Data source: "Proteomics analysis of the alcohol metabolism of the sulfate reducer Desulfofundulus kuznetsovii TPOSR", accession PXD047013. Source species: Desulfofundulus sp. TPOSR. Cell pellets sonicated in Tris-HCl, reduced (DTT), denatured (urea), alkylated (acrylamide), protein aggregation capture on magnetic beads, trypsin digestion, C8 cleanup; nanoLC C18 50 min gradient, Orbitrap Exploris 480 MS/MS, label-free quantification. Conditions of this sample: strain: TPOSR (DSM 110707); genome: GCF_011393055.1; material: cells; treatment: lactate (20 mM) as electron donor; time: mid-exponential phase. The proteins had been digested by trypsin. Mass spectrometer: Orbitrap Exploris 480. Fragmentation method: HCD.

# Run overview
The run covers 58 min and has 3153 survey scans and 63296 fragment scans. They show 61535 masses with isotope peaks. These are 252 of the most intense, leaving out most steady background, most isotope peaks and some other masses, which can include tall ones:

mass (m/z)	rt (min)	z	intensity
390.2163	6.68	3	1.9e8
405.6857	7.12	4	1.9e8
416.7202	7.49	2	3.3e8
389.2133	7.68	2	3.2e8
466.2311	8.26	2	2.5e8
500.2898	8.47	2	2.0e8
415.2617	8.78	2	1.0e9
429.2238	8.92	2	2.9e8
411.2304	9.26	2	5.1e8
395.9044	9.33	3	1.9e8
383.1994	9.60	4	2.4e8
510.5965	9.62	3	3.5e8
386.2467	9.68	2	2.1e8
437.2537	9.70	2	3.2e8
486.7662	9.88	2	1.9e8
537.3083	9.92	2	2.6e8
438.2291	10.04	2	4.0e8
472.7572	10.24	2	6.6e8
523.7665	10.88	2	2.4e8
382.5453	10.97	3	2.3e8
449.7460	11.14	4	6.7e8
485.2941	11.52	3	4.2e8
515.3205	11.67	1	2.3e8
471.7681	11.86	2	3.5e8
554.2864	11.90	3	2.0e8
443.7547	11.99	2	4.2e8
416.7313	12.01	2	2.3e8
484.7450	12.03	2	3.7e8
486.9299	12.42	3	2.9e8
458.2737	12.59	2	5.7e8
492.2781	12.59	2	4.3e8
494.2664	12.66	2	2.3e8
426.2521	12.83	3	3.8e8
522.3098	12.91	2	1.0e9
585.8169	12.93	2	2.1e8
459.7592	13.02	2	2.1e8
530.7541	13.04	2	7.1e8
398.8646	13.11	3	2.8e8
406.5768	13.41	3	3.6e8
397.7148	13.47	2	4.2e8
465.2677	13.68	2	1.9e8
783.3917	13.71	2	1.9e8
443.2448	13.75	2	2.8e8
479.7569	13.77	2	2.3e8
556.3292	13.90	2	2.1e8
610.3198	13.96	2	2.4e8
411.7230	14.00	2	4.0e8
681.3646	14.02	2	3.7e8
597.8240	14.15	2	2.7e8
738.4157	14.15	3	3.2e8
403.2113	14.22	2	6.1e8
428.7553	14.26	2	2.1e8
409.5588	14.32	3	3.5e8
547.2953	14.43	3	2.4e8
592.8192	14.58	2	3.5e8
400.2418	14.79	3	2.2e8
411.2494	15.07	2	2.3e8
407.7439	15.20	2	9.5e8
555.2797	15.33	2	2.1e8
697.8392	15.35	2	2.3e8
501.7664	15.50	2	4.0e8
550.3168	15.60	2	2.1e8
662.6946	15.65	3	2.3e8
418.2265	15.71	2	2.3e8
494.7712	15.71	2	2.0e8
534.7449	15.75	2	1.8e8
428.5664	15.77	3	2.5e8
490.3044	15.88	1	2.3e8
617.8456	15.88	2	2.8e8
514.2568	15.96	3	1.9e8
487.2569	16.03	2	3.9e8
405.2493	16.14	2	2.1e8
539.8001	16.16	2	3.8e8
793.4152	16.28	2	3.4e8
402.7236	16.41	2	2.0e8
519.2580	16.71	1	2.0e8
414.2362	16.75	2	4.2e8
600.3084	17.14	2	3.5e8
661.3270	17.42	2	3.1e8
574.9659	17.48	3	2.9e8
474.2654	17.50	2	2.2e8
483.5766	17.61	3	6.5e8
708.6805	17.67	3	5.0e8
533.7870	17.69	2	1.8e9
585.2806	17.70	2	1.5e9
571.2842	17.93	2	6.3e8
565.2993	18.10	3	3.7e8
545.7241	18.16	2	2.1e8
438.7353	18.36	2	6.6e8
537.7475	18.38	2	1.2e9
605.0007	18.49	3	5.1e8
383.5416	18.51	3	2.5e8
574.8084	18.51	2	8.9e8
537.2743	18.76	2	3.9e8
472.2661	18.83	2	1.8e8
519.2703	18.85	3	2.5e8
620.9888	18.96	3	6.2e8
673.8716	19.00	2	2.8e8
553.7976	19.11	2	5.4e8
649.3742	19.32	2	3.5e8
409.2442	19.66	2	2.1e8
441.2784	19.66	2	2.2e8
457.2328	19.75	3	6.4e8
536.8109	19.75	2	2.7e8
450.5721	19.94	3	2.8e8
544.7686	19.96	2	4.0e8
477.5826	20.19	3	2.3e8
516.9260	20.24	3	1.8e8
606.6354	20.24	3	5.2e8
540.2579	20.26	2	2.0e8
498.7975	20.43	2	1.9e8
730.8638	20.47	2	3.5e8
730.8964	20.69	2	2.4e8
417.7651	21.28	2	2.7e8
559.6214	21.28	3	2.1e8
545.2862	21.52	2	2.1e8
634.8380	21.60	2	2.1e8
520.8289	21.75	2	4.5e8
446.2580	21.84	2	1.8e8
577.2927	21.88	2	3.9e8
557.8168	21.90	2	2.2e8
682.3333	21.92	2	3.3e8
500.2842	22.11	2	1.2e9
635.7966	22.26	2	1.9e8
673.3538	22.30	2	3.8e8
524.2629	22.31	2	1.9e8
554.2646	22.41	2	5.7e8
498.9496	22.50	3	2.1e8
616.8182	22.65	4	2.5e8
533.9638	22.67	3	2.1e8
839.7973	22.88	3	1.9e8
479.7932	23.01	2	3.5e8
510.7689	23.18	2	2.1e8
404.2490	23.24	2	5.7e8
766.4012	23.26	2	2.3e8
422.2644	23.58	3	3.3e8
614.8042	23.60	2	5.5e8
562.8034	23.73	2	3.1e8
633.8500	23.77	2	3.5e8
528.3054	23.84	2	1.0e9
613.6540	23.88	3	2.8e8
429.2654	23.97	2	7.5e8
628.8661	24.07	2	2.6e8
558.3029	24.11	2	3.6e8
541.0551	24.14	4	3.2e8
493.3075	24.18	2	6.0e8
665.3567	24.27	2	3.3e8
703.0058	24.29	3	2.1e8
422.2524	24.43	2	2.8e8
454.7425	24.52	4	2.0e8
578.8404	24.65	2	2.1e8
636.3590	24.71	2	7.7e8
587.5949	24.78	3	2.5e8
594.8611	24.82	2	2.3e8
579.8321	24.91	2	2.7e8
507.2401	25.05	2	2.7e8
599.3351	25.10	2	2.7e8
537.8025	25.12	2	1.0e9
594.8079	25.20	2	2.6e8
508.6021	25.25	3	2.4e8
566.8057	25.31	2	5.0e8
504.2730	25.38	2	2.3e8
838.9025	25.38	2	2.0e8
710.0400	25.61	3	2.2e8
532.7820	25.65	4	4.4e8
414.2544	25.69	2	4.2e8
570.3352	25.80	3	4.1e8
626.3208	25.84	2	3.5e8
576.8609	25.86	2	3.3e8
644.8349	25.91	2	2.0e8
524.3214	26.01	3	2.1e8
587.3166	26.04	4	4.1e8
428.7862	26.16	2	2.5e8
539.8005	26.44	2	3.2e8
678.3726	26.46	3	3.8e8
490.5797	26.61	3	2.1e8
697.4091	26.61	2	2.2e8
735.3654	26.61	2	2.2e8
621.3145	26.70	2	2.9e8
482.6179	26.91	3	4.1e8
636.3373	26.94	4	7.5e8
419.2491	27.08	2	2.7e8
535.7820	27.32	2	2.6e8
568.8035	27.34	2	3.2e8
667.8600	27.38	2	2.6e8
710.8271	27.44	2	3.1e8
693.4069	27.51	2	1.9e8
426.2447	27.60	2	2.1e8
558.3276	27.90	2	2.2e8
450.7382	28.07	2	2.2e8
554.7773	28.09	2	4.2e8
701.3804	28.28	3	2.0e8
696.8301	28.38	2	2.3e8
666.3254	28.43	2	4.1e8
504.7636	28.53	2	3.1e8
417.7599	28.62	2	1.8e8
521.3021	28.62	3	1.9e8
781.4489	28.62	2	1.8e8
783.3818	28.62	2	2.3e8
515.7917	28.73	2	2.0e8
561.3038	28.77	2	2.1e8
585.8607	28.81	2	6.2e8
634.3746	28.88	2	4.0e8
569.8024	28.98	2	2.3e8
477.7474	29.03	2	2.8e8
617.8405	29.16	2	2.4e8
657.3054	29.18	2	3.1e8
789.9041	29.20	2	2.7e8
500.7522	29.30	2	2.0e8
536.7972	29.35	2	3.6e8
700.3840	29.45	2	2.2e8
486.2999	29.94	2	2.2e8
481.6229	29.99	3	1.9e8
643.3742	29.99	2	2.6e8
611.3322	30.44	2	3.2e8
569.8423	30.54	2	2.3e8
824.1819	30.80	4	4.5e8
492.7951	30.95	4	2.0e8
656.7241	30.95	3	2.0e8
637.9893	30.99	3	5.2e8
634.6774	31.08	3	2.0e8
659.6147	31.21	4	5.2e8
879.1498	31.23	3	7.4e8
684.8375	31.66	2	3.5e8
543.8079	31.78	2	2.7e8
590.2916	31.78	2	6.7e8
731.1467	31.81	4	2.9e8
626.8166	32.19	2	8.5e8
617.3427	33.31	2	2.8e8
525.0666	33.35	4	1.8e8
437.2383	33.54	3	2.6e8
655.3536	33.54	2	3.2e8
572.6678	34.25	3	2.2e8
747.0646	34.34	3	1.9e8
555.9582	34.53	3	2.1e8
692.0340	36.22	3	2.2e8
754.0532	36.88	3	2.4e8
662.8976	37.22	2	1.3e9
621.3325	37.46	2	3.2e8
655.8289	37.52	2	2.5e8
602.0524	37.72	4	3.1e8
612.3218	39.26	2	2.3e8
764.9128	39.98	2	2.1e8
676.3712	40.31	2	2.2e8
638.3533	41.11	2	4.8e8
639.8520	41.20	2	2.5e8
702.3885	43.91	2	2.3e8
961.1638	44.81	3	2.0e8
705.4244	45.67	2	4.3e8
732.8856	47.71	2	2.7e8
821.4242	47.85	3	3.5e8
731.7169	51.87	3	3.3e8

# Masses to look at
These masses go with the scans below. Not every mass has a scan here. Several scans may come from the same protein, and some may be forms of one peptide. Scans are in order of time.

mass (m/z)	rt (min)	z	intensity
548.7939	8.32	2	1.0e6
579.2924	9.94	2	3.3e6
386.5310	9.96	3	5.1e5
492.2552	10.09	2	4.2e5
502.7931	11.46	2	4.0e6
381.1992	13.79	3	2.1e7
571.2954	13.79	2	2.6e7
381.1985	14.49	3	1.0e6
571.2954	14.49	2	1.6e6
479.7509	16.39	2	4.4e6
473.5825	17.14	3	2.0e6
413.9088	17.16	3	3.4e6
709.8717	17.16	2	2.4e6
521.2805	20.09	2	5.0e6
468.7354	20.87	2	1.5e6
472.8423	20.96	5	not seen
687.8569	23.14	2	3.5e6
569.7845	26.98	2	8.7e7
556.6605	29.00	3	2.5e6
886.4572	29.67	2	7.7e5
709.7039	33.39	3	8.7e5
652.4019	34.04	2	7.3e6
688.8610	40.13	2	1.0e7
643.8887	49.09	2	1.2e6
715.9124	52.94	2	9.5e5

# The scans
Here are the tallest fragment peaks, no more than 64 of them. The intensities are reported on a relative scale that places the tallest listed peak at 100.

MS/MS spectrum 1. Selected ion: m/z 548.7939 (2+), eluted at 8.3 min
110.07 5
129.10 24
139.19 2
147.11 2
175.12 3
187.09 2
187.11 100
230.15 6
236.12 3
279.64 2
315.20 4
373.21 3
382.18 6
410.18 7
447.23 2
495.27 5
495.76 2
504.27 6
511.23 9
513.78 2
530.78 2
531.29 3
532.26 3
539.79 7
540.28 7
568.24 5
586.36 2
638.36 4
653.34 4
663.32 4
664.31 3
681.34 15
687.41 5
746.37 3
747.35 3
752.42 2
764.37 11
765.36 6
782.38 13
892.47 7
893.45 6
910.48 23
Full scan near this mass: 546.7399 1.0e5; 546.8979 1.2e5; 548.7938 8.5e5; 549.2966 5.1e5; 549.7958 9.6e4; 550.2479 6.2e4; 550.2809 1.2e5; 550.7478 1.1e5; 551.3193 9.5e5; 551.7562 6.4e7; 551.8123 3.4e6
Suggested sequence: TGNHTGLTKPA (firm, 99%)
Protein: Fe-S oxidoreductase (SAMN02745219_00879, A0A1M6DAP5, Desulfofundulus thermosubterraneus)
Annotation: 187.11 is y2; 315.20 is y3; 586.36 is y6; 687.41 is y7; 410.18 is b4; 511.23 is b5; 568.24 is b6; 681.34 is b7; 782.38 is b8; 910.48 is b9; 504.27 is b10 2+; 663.32 is b7-H2O; 664.31 is b7-NH3; 764.37 is b8-H2O; 765.36 is b8-NH3; 892.47 is b9-H2O; 893.45 is b9-NH3; 447.23 is b9-NH3 2+; 495.27 is b10-H2O 2+; 495.76 is b10-NH3 2+; 382.18 is a4; 653.34 is a7; 539.79 is p-H2O 2+; 540.28 is p-NH3 2+; 230.15 is internal TK; 373.21 is internal TGLT; 110.07 is H immonium

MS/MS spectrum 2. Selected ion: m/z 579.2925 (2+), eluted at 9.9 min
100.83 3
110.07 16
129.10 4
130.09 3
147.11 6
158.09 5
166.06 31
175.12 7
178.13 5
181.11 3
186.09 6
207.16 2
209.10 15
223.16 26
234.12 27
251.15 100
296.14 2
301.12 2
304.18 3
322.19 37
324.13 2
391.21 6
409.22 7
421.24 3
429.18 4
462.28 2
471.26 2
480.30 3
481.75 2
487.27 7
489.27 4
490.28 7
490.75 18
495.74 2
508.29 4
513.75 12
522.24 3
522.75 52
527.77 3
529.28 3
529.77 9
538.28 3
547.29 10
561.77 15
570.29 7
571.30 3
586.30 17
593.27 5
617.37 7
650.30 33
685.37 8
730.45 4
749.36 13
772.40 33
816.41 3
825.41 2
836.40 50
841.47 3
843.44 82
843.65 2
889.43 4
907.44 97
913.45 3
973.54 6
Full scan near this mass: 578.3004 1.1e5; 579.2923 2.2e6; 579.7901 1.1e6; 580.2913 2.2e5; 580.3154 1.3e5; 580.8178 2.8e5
Suggested sequence: LHASVGAAM[Oxidation]ER (firm, 99%)
Protein: Fe-S oxidoreductase (SAMN02745219_00879, A0A1M6DAP5, Desulfofundulus thermosubterraneus)
Annotation: 175.12 is y1; 522.24 is y4; 593.27 is y5; 650.30 is y6; 749.36 is y7; 836.40 is y8; 907.44 is y9; 522.75 is y10 2+; 251.15 is b2; 322.19 is b3; 409.22 is b4; 508.29 is b5; 158.09 is y1-NH3; 529.28 is y5-CH4SO; 586.30 is y6-CH4SO; 685.37 is y7-CH4SO; 772.40 is y8-CH4SO; 843.44 is y9-CH4SO; 889.43 is y9-H2O; 490.75 is y10-CH4SO 2+; 513.75 is y10-H2O 2+; 304.18 is b3-H2O; 391.21 is b4-H2O; 490.28 is b5-H2O; 223.16 is a2; 480.30 is a5; 547.29 is p-CH4SO 2+; 570.29 is p-H2O 2+; 181.11 is internal HA-CO; 209.10 is internal HA; 296.14 is internal HAS; 110.07 is H immonium

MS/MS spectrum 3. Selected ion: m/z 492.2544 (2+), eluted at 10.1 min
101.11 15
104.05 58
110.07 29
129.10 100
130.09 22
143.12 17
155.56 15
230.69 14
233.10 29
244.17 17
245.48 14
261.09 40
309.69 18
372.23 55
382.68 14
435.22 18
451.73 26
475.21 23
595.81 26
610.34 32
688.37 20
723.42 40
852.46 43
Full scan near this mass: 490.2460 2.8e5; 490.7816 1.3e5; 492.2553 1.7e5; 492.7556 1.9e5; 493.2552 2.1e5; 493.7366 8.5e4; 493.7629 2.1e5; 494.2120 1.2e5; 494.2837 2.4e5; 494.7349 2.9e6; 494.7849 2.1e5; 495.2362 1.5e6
Suggested sequence: MEITHPQK (firm, 99%)
Protein: Uncharacterized protein (SAMN02745219_03439, A0A1M6MHG0, Desulfofundulus thermosubterraneus)
Annotation: 372.23 is y3; 610.34 is y5; 723.42 is y6; 852.46 is y7; 261.09 is b2; 129.10 is y1-H2O; 130.09 is y1-NH3; 233.10 is a2; 101.11 is K immonium; 104.05 is M immonium; 110.07 is H immonium

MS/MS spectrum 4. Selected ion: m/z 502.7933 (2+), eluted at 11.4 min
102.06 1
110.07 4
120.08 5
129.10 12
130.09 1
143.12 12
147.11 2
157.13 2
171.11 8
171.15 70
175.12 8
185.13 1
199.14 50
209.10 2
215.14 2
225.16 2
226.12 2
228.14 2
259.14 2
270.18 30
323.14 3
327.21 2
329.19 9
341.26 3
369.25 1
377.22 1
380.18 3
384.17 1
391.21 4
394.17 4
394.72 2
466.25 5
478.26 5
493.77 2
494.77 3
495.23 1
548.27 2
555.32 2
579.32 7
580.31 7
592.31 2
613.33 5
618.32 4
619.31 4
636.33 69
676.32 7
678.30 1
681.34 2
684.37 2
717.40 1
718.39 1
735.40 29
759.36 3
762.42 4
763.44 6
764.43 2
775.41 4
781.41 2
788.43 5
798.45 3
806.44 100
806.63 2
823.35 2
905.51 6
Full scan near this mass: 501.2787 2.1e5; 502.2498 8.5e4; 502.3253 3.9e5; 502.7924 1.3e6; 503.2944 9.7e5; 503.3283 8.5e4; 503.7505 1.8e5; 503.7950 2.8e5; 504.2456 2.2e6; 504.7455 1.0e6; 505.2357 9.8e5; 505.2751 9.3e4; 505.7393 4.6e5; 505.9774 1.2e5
Suggested sequence: VVAVGTTTTR (firm, 99%)
Protein: S-adenosylmethionine:tRNA ribosyltransferase-isomerase (queA, A0A1M6H7H7, Desulfofundulus thermosubterraneus)
Annotation: 175.12 is y1; 377.22 is y3; 478.26 is y4; 579.32 is y5; 636.33 is y6; 735.40 is y7; 806.44 is y8; 905.51 is y9; 199.14 is b2; 270.18 is b3; 369.25 is b4; 259.14 is y2-NH3; 618.32 is y6-H2O; 717.40 is y7-H2O; 788.43 is y8-H2O; 394.72 is y8-H2O 2+; 171.15 is a2; 341.26 is a4; 143.12 is internal VA-CO; 171.11 is internal VA; 228.14 is internal AVG; 327.21 is internal VAVG

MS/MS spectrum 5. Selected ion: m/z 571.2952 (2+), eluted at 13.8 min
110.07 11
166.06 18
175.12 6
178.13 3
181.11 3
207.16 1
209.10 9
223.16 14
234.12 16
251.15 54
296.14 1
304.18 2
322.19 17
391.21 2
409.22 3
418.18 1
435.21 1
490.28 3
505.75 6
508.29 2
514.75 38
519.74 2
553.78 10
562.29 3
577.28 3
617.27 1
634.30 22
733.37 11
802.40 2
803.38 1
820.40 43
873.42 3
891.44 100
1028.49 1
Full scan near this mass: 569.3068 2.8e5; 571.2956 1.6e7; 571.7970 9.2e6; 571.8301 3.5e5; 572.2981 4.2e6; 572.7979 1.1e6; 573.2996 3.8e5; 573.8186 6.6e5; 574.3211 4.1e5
Relative to scan 2, this peptide measures about 15.99 Da lighter. Shared peaks include scan 2's b2, b3, b4, b5 and y1. Shifted by that mass: scan 2's y5 to 577.28, y6 to 634.30, y7 to 733.37, y8 to 820.40, y9 to 891.44.
Suggested sequence: LHASVGAAMER (firm, 99%)
Protein: Fe-S oxidoreductase (SAMN02745219_00879, A0A1M6DAP5, Desulfofundulus thermosubterraneus)
Annotation: 175.12 is y1; 435.21 is y3; 577.28 is y5; 634.30 is y6; 733.37 is y7; 820.40 is y8; 891.44 is y9; 1028.49 is y10; 514.75 is y10 2+; 251.15 is b2; 322.19 is b3; 409.22 is b4; 508.29 is b5; 418.18 is y3-NH3; 617.27 is y6-NH3; 802.40 is y8-H2O; 803.38 is y8-NH3; 873.42 is y9-H2O; 505.75 is y10-H2O 2+; 304.18 is b3-H2O; 391.21 is b4-H2O; 490.28 is b5-H2O; 223.16 is a2; 562.29 is p-H2O 2+; 181.11 is internal HA-CO; 209.10 is internal HA; 296.14 is internal HAS; 110.07 is H immonium

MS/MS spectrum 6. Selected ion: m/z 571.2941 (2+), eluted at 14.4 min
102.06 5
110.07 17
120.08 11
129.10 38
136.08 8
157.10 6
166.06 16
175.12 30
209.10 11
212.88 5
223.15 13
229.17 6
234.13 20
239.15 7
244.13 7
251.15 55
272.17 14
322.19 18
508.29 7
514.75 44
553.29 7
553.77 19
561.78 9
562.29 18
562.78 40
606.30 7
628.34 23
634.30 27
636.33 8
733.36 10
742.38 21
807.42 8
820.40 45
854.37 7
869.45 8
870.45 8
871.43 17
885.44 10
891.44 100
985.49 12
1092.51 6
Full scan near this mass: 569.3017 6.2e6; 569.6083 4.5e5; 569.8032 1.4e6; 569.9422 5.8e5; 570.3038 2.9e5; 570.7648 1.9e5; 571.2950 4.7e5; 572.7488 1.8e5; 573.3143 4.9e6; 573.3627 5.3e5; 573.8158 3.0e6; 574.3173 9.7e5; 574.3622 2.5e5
Same precursor as scan 5. Shared peaks include that scan's b3, b5, y1, y6, y7, y8, y9 and y10 2+.
Suggested sequence: LHASVGAAMER (firm, 99%)
Protein: Fe-S oxidoreductase (SAMN02745219_00879, A0A1M6DAP5, Desulfofundulus thermosubterraneus)
Annotation: 175.12 is y1; 634.30 is y6; 733.36 is y7; 820.40 is y8; 891.44 is y9; 514.75 is y10 2+; 251.15 is b2; 322.19 is b3; 508.29 is b5; 636.33 is b7; 223.15 is a2; 562.29 is p-H2O 2+; 562.78 is p-NH3 2+; 129.10 is internal VG-CO; 157.10 is internal VG; 209.10 is internal HA; 244.13 is internal SVG; 102.06 is E immonium; 110.07 is H immonium

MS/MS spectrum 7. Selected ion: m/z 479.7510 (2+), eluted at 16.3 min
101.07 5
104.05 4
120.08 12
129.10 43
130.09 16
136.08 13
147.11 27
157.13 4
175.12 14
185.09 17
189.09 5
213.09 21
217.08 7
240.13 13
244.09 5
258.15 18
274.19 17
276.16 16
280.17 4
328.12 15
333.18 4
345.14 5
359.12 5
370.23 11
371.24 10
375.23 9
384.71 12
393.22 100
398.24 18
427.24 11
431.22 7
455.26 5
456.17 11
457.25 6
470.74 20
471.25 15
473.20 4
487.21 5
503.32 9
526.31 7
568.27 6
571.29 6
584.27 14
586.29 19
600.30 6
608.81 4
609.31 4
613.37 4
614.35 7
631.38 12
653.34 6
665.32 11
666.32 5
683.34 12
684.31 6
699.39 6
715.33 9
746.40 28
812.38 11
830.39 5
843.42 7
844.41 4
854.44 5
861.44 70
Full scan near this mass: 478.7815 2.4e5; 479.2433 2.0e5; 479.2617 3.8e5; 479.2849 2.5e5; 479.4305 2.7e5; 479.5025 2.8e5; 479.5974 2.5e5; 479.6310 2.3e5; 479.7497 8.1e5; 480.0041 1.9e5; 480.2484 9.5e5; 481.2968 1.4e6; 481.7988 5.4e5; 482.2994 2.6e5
Suggested sequence: PDDQKVEK (good, 90%)
Protein: a variant or close relative of Fe-S oxidoreductase (SAMN02745219_00879, A0A1M6DAP5, Desulfofundulus thermosubterraneus)
Annotation: 147.11 is y1; 276.16 is y2; 375.23 is y3; 503.32 is y4; 631.38 is y5; 746.40 is y6; 861.44 is y7; 431.22 is y7 2+; 213.09 is b2; 328.12 is b3; 456.17 is b4; 584.27 is b5; 683.34 is b6; 812.38 is b7; 129.10 is y1-H2O; 130.09 is y1-NH3; 258.15 is y2-H2O; 613.37 is y5-H2O; 614.35 is y5-NH3; 843.42 is y7-H2O; 844.41 is y7-NH3; 665.32 is b6-H2O; 666.32 is b6-NH3; 185.09 is a2; 470.74 is p-H2O 2+; 244.09 is internal DQ; 359.12 is internal DDQ; 487.21 is internal DDQK; 101.07 is Q immonium

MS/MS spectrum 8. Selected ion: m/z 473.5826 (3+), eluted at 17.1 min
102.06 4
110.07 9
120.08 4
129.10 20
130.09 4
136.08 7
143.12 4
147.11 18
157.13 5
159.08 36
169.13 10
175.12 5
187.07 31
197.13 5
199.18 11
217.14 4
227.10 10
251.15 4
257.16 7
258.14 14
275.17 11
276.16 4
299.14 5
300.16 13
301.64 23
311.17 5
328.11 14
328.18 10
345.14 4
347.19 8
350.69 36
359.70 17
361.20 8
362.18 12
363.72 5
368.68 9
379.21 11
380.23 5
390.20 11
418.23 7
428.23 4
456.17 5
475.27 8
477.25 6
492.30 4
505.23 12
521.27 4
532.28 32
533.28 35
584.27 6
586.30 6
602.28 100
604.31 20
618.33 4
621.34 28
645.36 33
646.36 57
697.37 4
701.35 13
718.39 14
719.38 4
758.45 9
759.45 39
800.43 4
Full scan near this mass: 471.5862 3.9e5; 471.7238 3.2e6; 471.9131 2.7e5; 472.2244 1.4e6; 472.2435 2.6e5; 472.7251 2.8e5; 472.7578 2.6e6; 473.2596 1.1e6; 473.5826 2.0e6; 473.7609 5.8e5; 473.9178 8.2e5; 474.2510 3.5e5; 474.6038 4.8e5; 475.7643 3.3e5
Suggested sequence: QIHIEPVPDDQK (firm, 99%)
Protein: Fe-S oxidoreductase (SAMN02745219_00879, A0A1M6DAP5, Desulfofundulus thermosubterraneus)
Annotation: 147.11 is y1; 275.17 is y2; 390.20 is y3; 505.23 is y4; 602.28 is y5; 301.64 is y5 2+; 701.35 is y6; 379.21 is b3; 492.30 is b4; 621.34 is b5; 311.17 is b5 2+; 718.39 is b6; 359.70 is b6 2+; 129.10 is y1-H2O; 130.09 is y1-NH3; 257.16 is y2-H2O; 258.14 is y2-NH3; 584.27 is y5-H2O; 361.20 is b3-H2O; 362.18 is b3-NH3; 475.27 is b4-NH3; 604.31 is b5-NH3; 350.69 is b6-H2O 2+; 800.43 is b7-NH3; 169.13 is internal PV-CO; 197.13 is internal PV; 227.10 is internal EP; 251.15 is internal IH; 328.11 is internal PDD; 477.25 is internal HIEP; 102.06 is E immonium; 110.07 is H immonium
Another precursor seems to contribute: DALINAAEK, charge 2, m/z 472.76; its peaks: 187.07 is b2; 276.16 is y2; 300.16 is b3; 347.19 is y3; 418.23 is y4; 532.28 is y5; 645.36 is y6; 758.45 is y7

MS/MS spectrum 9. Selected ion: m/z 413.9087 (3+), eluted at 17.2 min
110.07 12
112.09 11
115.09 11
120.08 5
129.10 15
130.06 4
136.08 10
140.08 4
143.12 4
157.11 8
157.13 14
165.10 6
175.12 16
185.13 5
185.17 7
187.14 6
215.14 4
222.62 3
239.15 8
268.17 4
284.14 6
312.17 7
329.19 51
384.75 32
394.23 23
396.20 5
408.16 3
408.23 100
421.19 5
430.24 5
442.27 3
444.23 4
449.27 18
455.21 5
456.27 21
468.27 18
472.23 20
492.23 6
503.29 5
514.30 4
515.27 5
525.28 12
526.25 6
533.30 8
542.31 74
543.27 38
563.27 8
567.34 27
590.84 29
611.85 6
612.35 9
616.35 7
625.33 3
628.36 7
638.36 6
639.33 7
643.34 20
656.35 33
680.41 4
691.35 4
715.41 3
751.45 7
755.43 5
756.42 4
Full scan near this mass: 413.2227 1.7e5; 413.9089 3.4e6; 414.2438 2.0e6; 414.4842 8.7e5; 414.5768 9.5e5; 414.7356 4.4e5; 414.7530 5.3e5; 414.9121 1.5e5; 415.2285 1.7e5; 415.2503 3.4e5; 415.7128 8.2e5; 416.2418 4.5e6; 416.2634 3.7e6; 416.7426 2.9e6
Suggested sequence: RWEALVRPGR (firm, 99%)
Protein: S-adenosylmethionine:tRNA ribosyltransferase-isomerase (queA, A0A1M6H7H7, Desulfofundulus thermosubterraneus)
Annotation: 175.12 is y1; 329.19 is y3; 165.10 is y3 2+; 384.75 is y7 2+; 449.27 is y8 2+; 542.31 is y9 2+; 472.23 is b3; 543.27 is b4; 656.35 is b5; 456.27 is b7 2+; 533.30 is b9 2+; 157.11 is y1-H2O; 312.17 is y3-NH3; 468.27 is y4-NH3; 567.34 is y5-NH3; 455.21 is b3-NH3; 526.25 is b4-NH3; 639.33 is b5-NH3; 444.23 is a3; 515.27 is a4; 628.36 is a5; 408.23 is p-NH3 3+; 157.13 is internal AL-CO; 185.13 is internal AL; 112.09 is R-NH3 immonium
Another precursor seems to contribute: HGLKVTLVDKAAMDR, charge 4, m/z 414.24; its peaks: 421.19 is y3; 492.23 is y4; 563.27 is y5; 691.35 is y6

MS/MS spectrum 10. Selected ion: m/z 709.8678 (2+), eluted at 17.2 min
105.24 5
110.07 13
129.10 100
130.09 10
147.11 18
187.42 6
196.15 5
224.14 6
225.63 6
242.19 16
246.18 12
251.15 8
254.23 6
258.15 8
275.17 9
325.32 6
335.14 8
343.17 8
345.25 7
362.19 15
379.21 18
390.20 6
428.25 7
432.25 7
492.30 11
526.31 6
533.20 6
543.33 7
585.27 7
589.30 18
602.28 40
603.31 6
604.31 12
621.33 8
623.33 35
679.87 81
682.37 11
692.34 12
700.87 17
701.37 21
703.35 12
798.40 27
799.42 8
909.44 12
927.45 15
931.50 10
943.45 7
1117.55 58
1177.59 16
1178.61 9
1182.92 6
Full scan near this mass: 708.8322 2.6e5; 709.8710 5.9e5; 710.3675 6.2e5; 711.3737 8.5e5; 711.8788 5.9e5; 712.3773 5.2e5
Same neutral mass as scan 8, at another charge and at about the same time. Shared peaks include scan 8's b3, b4, b5, y1, y2, y3 and y5.
Suggested sequence: QIHIEPVPDDQK (firm, 99%)
Protein: Fe-S oxidoreductase (SAMN02745219_00879, A0A1M6DAP5, Desulfofundulus thermosubterraneus)
Annotation: 147.11 is y1; 275.17 is y2; 390.20 is y3; 602.28 is y5; 798.40 is y7; 927.45 is y8; 1177.59 is y10; 589.30 is y10 2+; 379.21 is b3; 492.30 is b4; 621.33 is b5; 129.10 is y1-H2O; 130.09 is y1-NH3; 258.15 is y2-NH3; 909.44 is y8-H2O; 224.14 is b2-H2O; 362.19 is b3-NH3; 604.31 is b5-NH3; 700.87 is p-H2O 2+; 701.37 is p-NH3 2+; 110.07 is H immonium

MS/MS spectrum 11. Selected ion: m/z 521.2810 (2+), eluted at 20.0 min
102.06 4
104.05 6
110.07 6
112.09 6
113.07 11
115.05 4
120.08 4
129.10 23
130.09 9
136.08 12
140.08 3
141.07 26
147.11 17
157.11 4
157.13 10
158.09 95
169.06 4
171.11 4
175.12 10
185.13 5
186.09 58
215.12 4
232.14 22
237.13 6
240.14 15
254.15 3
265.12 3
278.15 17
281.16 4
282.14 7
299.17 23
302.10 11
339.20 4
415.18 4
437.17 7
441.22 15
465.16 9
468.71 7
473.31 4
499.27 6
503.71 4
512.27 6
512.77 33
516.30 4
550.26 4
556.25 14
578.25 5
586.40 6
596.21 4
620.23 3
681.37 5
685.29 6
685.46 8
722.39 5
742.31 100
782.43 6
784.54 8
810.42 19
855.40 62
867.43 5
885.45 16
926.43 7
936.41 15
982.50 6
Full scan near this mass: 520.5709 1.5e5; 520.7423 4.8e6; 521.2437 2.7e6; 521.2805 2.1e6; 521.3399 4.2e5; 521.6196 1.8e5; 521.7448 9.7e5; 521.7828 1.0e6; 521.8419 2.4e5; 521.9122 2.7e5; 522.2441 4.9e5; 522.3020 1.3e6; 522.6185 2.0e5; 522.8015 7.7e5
Suggested sequence: RYFTLEGR (firm, 99%)
Protein: Fe-S oxidoreductase (SAMN02745219_00879, A0A1M6DAP5, Desulfofundulus thermosubterraneus)
Annotation: 175.12 is y1; 232.14 is y2; 722.39 is y6; 885.45 is y7; 681.37 is b5; 810.42 is b6; 867.43 is b7; 157.11 is y1-H2O; 158.09 is y1-NH3; 215.12 is y2-NH3; 782.43 is a6; 512.27 is p-H2O 2+; 512.77 is p-NH3 2+; 102.06 is E immonium; 112.09 is R-NH3 immonium; 120.08 is F immonium; 136.08 is Y immonium

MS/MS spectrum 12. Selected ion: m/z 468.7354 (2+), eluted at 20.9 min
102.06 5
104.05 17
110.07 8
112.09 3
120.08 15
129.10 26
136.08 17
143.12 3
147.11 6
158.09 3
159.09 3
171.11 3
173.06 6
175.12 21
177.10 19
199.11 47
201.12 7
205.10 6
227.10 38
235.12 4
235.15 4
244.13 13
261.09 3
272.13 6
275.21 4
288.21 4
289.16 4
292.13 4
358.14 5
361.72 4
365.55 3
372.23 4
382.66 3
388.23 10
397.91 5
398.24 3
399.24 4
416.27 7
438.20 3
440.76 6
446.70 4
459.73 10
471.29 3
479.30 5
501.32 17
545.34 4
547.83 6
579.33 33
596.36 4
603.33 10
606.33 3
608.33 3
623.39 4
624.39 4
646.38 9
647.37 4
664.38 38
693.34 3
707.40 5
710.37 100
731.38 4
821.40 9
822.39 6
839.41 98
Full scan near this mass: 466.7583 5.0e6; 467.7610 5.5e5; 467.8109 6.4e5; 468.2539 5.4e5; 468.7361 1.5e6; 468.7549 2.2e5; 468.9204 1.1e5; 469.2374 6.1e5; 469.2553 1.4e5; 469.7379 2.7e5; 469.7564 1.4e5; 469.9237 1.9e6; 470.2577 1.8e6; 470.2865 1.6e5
Suggested sequence: PEMYQLR (firm, 99%)
Protein: Fe-S oxidoreductase (SAMN02745219_00879, A0A1M6DAP5, Desulfofundulus thermosubterraneus)
Annotation: 175.12 is y1; 288.21 is y2; 416.27 is y3; 579.33 is y4; 710.37 is y5; 839.41 is y6; 227.10 is b2; 358.14 is b3; 158.09 is y1-NH3; 399.24 is y3-NH3; 693.34 is y5-NH3; 821.40 is y6-H2O; 822.39 is y6-NH3; 199.11 is a2; 459.73 is p-H2O 2+; 261.09 is internal EM; 292.13 is internal YQ; 102.06 is E immonium; 104.05 is M immonium; 112.09 is R-NH3 immonium; 136.08 is Y immonium

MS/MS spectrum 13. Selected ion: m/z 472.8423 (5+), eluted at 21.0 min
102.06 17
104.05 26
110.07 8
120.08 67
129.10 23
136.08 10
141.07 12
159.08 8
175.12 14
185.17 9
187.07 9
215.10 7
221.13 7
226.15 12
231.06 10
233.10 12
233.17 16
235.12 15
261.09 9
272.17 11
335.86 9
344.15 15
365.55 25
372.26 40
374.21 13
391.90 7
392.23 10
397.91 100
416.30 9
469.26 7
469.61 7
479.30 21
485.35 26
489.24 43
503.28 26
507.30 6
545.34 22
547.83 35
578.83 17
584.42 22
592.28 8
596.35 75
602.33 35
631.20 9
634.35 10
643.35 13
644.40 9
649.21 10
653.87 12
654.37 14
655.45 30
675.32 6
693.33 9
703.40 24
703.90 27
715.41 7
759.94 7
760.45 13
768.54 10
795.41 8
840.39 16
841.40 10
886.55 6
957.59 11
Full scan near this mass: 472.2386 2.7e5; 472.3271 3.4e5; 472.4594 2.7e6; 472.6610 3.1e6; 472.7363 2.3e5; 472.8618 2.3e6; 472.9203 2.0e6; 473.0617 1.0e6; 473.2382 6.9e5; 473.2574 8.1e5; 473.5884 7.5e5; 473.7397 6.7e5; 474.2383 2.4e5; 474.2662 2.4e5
Suggested sequence: no peptide assigned

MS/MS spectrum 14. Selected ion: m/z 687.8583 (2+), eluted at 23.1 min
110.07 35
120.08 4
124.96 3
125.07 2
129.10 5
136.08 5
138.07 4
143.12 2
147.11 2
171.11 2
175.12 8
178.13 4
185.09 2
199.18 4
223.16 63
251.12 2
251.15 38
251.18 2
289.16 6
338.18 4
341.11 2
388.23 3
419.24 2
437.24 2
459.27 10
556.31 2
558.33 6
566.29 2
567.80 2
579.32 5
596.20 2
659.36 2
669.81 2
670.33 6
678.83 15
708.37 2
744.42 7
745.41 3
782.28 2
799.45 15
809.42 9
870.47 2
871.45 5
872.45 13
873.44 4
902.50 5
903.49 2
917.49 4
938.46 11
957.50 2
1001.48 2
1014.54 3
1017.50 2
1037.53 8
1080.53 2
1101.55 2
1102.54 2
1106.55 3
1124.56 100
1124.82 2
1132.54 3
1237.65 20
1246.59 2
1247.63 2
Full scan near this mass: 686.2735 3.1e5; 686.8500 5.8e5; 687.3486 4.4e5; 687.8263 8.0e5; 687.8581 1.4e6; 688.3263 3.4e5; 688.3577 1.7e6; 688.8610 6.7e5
Suggested sequence: HISVETEFGTVR (firm, 99%)
Protein: Pyridinium-3,5-bisthiocarboxylic acid mononucleotide nickel insertion protein (larC, A0A6N7IRT5, Desulfofundulus thermobenzoicus)
Annotation: 175.12 is y1; 579.32 is y5; 708.37 is y6; 809.42 is y7; 938.46 is y8; 1037.53 is y9; 1124.56 is y10; 1237.65 is y11; 251.15 is b2; 338.18 is b3; 566.29 is b5; 1106.55 is y10-H2O; 419.24 is b4-H2O; 223.16 is a2; 110.07 is H immonium; 120.08 is F immonium

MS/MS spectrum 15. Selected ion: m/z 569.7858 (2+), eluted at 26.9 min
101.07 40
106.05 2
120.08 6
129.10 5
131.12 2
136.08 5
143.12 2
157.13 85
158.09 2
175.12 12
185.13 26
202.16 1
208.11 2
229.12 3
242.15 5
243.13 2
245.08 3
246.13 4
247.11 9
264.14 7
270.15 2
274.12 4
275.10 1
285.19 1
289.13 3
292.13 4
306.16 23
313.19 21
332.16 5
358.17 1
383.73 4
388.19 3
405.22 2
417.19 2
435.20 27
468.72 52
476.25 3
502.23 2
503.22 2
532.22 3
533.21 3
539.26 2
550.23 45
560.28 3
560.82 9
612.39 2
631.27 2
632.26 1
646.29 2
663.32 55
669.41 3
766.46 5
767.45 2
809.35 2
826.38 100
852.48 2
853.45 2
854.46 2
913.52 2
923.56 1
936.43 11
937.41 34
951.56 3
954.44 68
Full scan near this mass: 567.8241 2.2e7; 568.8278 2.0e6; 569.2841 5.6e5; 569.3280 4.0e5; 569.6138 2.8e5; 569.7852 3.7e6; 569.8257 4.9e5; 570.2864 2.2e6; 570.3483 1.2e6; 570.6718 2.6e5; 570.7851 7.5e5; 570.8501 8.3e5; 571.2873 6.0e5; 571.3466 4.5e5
Suggested sequence: AIQYLDEMR (firm, 99%)
Protein: Fe-S oxidoreductase (SAMN02745219_00879, A0A1M6DAP5, Desulfofundulus thermosubterraneus)
Annotation: 175.12 is y1; 306.16 is y2; 435.20 is y3; 550.23 is y4; 663.32 is y5; 332.16 is y5 2+; 826.38 is y6; 954.44 is y7; 185.13 is b2; 313.19 is b3; 476.25 is b4; 158.09 is y1-NH3; 289.13 is y2-NH3; 417.19 is y3-H2O; 532.22 is y4-H2O; 646.29 is y5-NH3; 809.35 is y6-NH3; 936.43 is y7-H2O; 937.41 is y7-NH3; 468.72 is y7-H2O 2+; 157.13 is a2; 285.19 is a3; 229.12 is internal LD; 242.15 is internal IQ; 245.08 is internal DE; 264.14 is internal QY-CO; 292.13 is internal QY; 358.17 is internal LDE; 405.22 is internal IQY; 101.07 is Q immonium; 136.08 is Y immonium

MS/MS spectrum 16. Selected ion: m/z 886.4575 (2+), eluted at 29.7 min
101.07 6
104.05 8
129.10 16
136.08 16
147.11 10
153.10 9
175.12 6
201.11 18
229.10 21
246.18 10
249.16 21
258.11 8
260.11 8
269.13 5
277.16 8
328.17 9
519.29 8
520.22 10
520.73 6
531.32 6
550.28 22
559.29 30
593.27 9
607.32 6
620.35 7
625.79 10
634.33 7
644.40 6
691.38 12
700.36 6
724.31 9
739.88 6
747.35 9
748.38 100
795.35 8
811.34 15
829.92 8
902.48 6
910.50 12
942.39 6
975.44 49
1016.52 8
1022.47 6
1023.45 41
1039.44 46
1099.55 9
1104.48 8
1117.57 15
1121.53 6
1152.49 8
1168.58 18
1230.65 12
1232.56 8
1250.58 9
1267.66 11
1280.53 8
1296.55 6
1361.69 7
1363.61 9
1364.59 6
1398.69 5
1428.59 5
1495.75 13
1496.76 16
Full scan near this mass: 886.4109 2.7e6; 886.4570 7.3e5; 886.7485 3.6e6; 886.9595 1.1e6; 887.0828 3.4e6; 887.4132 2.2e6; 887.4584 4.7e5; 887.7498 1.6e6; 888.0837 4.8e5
Suggested sequence: LYPMVEEHELGVEVK (firm, 99%)
Protein: Fe-S oxidoreductase (SAMN02745219_00879, A0A1M6DAP5, Desulfofundulus thermosubterraneus)
Annotation: 147.11 is y1; 246.18 is y2; 531.32 is y5; 644.40 is y6; 910.50 is y8; 1168.58 is y10; 1267.66 is y11; 634.33 is y11 2+; 1398.69 is y12; 1495.75 is y13; 748.38 is y13 2+; 829.92 is y14 2+; 277.16 is b2; 129.10 is y1-H2O; 739.88 is y13-NH3 2+; 249.16 is a2; 328.17 is internal PMV; 104.05 is M immonium; 136.08 is Y immonium; 1496.76 is y13 M+1

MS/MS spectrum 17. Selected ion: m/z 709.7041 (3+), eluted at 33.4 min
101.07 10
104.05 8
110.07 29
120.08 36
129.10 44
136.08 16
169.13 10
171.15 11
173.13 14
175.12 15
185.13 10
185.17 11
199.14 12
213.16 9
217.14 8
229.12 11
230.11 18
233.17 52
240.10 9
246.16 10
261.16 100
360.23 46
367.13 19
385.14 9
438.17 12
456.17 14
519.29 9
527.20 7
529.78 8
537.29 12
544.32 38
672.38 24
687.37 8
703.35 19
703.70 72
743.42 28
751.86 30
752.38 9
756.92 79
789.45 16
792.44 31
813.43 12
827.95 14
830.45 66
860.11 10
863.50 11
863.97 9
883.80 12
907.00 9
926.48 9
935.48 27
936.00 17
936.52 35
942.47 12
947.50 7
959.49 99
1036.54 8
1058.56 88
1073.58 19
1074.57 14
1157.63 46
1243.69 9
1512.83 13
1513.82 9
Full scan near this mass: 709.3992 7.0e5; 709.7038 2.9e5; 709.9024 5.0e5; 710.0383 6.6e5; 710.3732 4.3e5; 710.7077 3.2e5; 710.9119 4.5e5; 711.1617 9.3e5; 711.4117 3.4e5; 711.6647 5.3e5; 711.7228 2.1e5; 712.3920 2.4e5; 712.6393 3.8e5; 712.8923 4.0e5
Suggested sequence: QEGSAAAPTAGLHFTTELLGR (good, 90%)
Protein: S-adenosylmethionine:tRNA ribosyltransferase-isomerase (queA, A0A1M6H7H7, Desulfofundulus thermosubterraneus)
Annotation: 175.12 is y1; 789.45 is y7; 936.52 is y8; 1073.58 is y9; 537.29 is y9 2+; 1243.69 is y11; 1512.83 is y14; 756.92 is y14 2+; 792.44 is y15 2+; 827.95 is y16 2+; 907.00 is y18 2+; 935.48 is y19 2+; 926.48 is y19-H2O 2+; 240.10 is b2-H2O; 385.14 is b4-NH3; 456.17 is b5-NH3; 527.20 is b6-NH3; 101.07 is a1; 230.11 is a2; 703.70 is p-H2O 3+; 110.07 is H immonium; 120.08 is F immonium

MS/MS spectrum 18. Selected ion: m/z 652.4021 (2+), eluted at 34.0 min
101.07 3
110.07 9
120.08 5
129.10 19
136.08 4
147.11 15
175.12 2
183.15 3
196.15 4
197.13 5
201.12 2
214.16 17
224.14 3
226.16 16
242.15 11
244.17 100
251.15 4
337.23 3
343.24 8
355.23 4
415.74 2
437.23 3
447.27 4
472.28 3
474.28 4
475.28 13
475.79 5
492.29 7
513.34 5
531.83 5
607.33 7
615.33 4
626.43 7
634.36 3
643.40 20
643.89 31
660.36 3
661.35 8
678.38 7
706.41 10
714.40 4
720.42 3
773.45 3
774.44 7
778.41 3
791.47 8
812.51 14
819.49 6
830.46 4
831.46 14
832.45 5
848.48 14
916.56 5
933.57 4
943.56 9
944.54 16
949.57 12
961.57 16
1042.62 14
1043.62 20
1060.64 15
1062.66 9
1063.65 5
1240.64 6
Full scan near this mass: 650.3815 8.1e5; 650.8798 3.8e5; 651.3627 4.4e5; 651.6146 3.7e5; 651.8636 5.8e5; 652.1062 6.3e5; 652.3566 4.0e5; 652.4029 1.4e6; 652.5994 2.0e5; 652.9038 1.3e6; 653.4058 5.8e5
Suggested sequence: QILHWLGIVPK (firm, 99%)
Protein: Fe-S oxidoreductase (SAMN02745219_00879, A0A1M6DAP5, Desulfofundulus thermosubterraneus)
Annotation: 147.11 is y1; 244.17 is y2; 343.24 is y3; 513.34 is y5; 626.43 is y6; 812.51 is y7; 949.57 is y8; 1062.66 is y9; 531.83 is y9 2+; 242.15 is b2; 355.23 is b3; 492.29 is b4; 678.38 is b5; 791.47 is b6; 848.48 is b7; 961.57 is b8; 1060.64 is b9; 129.10 is y1-H2O; 226.16 is y2-H2O; 224.14 is b2-H2O; 337.23 is b3-H2O; 474.28 is b4-H2O; 660.36 is b5-H2O; 661.35 is b5-NH3; 773.45 is b6-H2O; 774.44 is b6-NH3; 830.46 is b7-H2O; 831.46 is b7-NH3; 415.74 is b7-H2O 2+; 943.56 is b8-H2O; 944.54 is b8-NH3; 472.28 is b8-H2O 2+; 1042.62 is b9-H2O; 1043.62 is b9-NH3; 101.07 is a1; 214.16 is a2; 933.57 is a8; 643.40 is p-H2O 2+; 643.89 is p-NH3 2+; 197.13 is internal VP; 251.15 is internal LH; 437.23 is internal LHW; 110.07 is H immonium

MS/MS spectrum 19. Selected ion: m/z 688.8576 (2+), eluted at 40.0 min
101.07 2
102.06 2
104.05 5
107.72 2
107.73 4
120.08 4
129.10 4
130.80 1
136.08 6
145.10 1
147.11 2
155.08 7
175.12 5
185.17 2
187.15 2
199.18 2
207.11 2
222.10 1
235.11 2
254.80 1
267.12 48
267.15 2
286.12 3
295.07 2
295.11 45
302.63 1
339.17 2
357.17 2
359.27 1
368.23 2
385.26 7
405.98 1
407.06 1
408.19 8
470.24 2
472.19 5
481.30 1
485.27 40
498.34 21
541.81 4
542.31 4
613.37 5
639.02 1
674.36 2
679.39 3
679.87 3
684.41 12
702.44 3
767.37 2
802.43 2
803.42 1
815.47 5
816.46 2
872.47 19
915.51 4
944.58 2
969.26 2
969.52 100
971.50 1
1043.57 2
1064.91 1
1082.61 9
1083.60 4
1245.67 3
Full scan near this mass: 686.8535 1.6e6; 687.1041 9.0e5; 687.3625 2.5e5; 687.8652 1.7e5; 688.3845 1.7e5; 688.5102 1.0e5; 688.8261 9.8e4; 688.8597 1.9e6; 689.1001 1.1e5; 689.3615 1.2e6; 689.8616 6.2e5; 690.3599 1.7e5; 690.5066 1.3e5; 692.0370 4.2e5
Suggested sequence: MYLPGMADLPLR (firm, 99%)
Protein: Fe-S oxidoreductase (SAMN02745219_00879, A0A1M6DAP5, Desulfofundulus thermosubterraneus)
Annotation: 175.12 is y1; 385.26 is y3; 498.34 is y4; 613.37 is y5; 684.41 is y6; 872.47 is y8; 969.52 is y9; 485.27 is y9 2+; 1082.61 is y10; 541.81 is y10 2+; 1245.67 is y11; 295.11 is b2; 408.19 is b3; 368.23 is y3-NH3; 267.12 is a2; 155.08 is internal PG; 286.12 is internal PGM; 472.19 is internal PGMAD; 104.05 is M immonium; 136.08 is Y immonium; 542.31 is y10 2+ M+1

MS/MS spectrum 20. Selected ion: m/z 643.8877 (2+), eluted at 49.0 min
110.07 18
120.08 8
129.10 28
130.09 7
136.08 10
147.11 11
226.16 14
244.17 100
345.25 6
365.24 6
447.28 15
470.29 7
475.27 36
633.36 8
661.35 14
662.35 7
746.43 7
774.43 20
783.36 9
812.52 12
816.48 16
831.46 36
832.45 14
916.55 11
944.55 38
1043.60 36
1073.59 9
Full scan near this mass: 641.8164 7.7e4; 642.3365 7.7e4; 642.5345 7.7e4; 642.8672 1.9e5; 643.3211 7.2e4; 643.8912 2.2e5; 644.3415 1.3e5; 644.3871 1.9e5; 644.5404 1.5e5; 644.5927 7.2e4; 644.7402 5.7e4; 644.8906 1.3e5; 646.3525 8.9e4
Compared with scan 18, this peptide measures about 17.03 Da lighter. Shared peaks include that scan's y1, y2 and y7. Shifted by that mass: that scan's b4 to 475.27, b5 to 661.35, b6 to 774.43, b7 to 831.46, b8 to 944.55.
Suggested sequence: [Gln->pyro-Glu]-QILHWLGIVPK (firm, 99%)
Protein: Fe-S oxidoreductase (SAMN02745219_00879, A0A1M6DAP5, Desulfofundulus thermosubterraneus)
Annotation: 147.11 is y1; 244.17 is y2; 812.52 is y7; 475.27 is b4; 661.35 is b5; 774.43 is b6; 831.46 is b7; 944.55 is b8; 1043.60 is b9; 129.10 is y1-H2O; 130.09 is y1-NH3; 226.16 is y2-H2O; 447.28 is a4; 633.36 is a5; 916.55 is a8; 110.07 is H immonium

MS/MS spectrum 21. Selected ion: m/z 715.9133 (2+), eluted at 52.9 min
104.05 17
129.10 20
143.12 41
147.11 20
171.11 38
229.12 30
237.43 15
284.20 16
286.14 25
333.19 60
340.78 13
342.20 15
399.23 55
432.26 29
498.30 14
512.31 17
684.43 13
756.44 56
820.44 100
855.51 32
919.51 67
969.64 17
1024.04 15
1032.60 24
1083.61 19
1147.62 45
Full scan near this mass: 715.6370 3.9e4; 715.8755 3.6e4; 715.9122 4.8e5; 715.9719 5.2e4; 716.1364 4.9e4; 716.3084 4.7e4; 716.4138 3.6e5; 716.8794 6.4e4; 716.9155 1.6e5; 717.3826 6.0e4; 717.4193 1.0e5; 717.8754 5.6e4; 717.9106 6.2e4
Suggested sequence: GLIDLVGM[Oxidation]ALVWK (firm, 99%)
Protein: Fe-S oxidoreductase (SAMN02745219_00879, A0A1M6DAP5, Desulfofundulus thermosubterraneus)
Annotation: 147.11 is y1; 333.19 is y2; 432.26 is y3; 820.44 is y7; 919.51 is y8; 1032.60 is y9; 1147.62 is y10; 171.11 is b2; 284.20 is b3; 399.23 is b4; 512.31 is b5; 129.10 is y1-H2O; 756.44 is y7-CH4SO; 855.51 is y8-CH4SO; 143.12 is a2; 229.12 is internal ID; 342.20 is internal LID; 104.05 is M immonium

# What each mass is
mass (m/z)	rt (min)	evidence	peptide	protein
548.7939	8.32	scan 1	TGNHTGLTKPA	Fe-S oxidoreductase (A0A1M6DAP5)
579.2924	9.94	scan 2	LHASVGAAM[Oxidation]ER	Fe-S oxidoreductase (A0A1M6DAP5)
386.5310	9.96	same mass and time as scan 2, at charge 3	LHASVGAAM[Oxidation]ER	Fe-S oxidoreductase (A0A1M6DAP5)
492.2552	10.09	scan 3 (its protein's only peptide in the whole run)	MEITHPQK	Uncharacterized protein (A0A1M6MHG0) (rests on one peptide)
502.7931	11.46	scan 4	VVAVGTTTTR	queA
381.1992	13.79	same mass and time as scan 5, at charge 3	LHASVGAAMER	Fe-S oxidoreductase (A0A1M6DAP5)
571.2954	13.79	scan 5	LHASVGAAMER	Fe-S oxidoreductase (A0A1M6DAP5)
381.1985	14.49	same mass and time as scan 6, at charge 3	LHASVGAAMER	Fe-S oxidoreductase (A0A1M6DAP5)
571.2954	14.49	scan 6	LHASVGAAMER	Fe-S oxidoreductase (A0A1M6DAP5)
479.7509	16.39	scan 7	PDDQKVEK	a variant or close relative of Fe-S oxidoreductase (A0A1M6DAP5)
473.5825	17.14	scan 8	QIHIEPVPDDQK	Fe-S oxidoreductase (A0A1M6DAP5)
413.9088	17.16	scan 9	RWEALVRPGR	queA
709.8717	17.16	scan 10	QIHIEPVPDDQK	Fe-S oxidoreductase (A0A1M6DAP5)
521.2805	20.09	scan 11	RYFTLEGR	Fe-S oxidoreductase (A0A1M6DAP5)
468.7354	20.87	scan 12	PEMYQLR	Fe-S oxidoreductase (A0A1M6DAP5)
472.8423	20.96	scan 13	unassigned	-
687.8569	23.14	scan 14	HISVETEFGTVR	larC
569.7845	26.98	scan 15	AIQYLDEMR	Fe-S oxidoreductase (A0A1M6DAP5)
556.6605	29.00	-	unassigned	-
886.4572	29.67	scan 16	LYPMVEEHELGVEVK	Fe-S oxidoreductase (A0A1M6DAP5)
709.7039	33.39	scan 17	QEGSAAAPTAGLHFTTELLGR	queA
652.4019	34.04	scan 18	QILHWLGIVPK	Fe-S oxidoreductase (A0A1M6DAP5)
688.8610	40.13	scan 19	MYLPGMADLPLR	Fe-S oxidoreductase (A0A1M6DAP5)
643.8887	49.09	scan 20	[Gln->pyro-Glu]-QILHWLGIVPK	Fe-S oxidoreductase (A0A1M6DAP5)
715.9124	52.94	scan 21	GLIDLVGM[Oxidation]ALVWK	Fe-S oxidoreductase (A0A1M6DAP5)

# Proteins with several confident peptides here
- Scans 1, 2, 5, 6, 7, 8, 10, 11, 12, 15, 16, 18, 19, 20 and 21: 11 peptides of Fe-S oxidoreductase (SAMN02745219_00879, A0A1M6DAP5, Desulfofundulus thermosubterraneus) or of its close relatives.
- Scans 4, 9 and 17: 3 peptides of S-adenosylmethionine:tRNA ribosyltransferase-isomerase (queA, A0A1M6H7H7, Desulfofundulus thermosubterraneus). These scans cover residues 98-107, 178-198 and 256-265 of its 348 residues.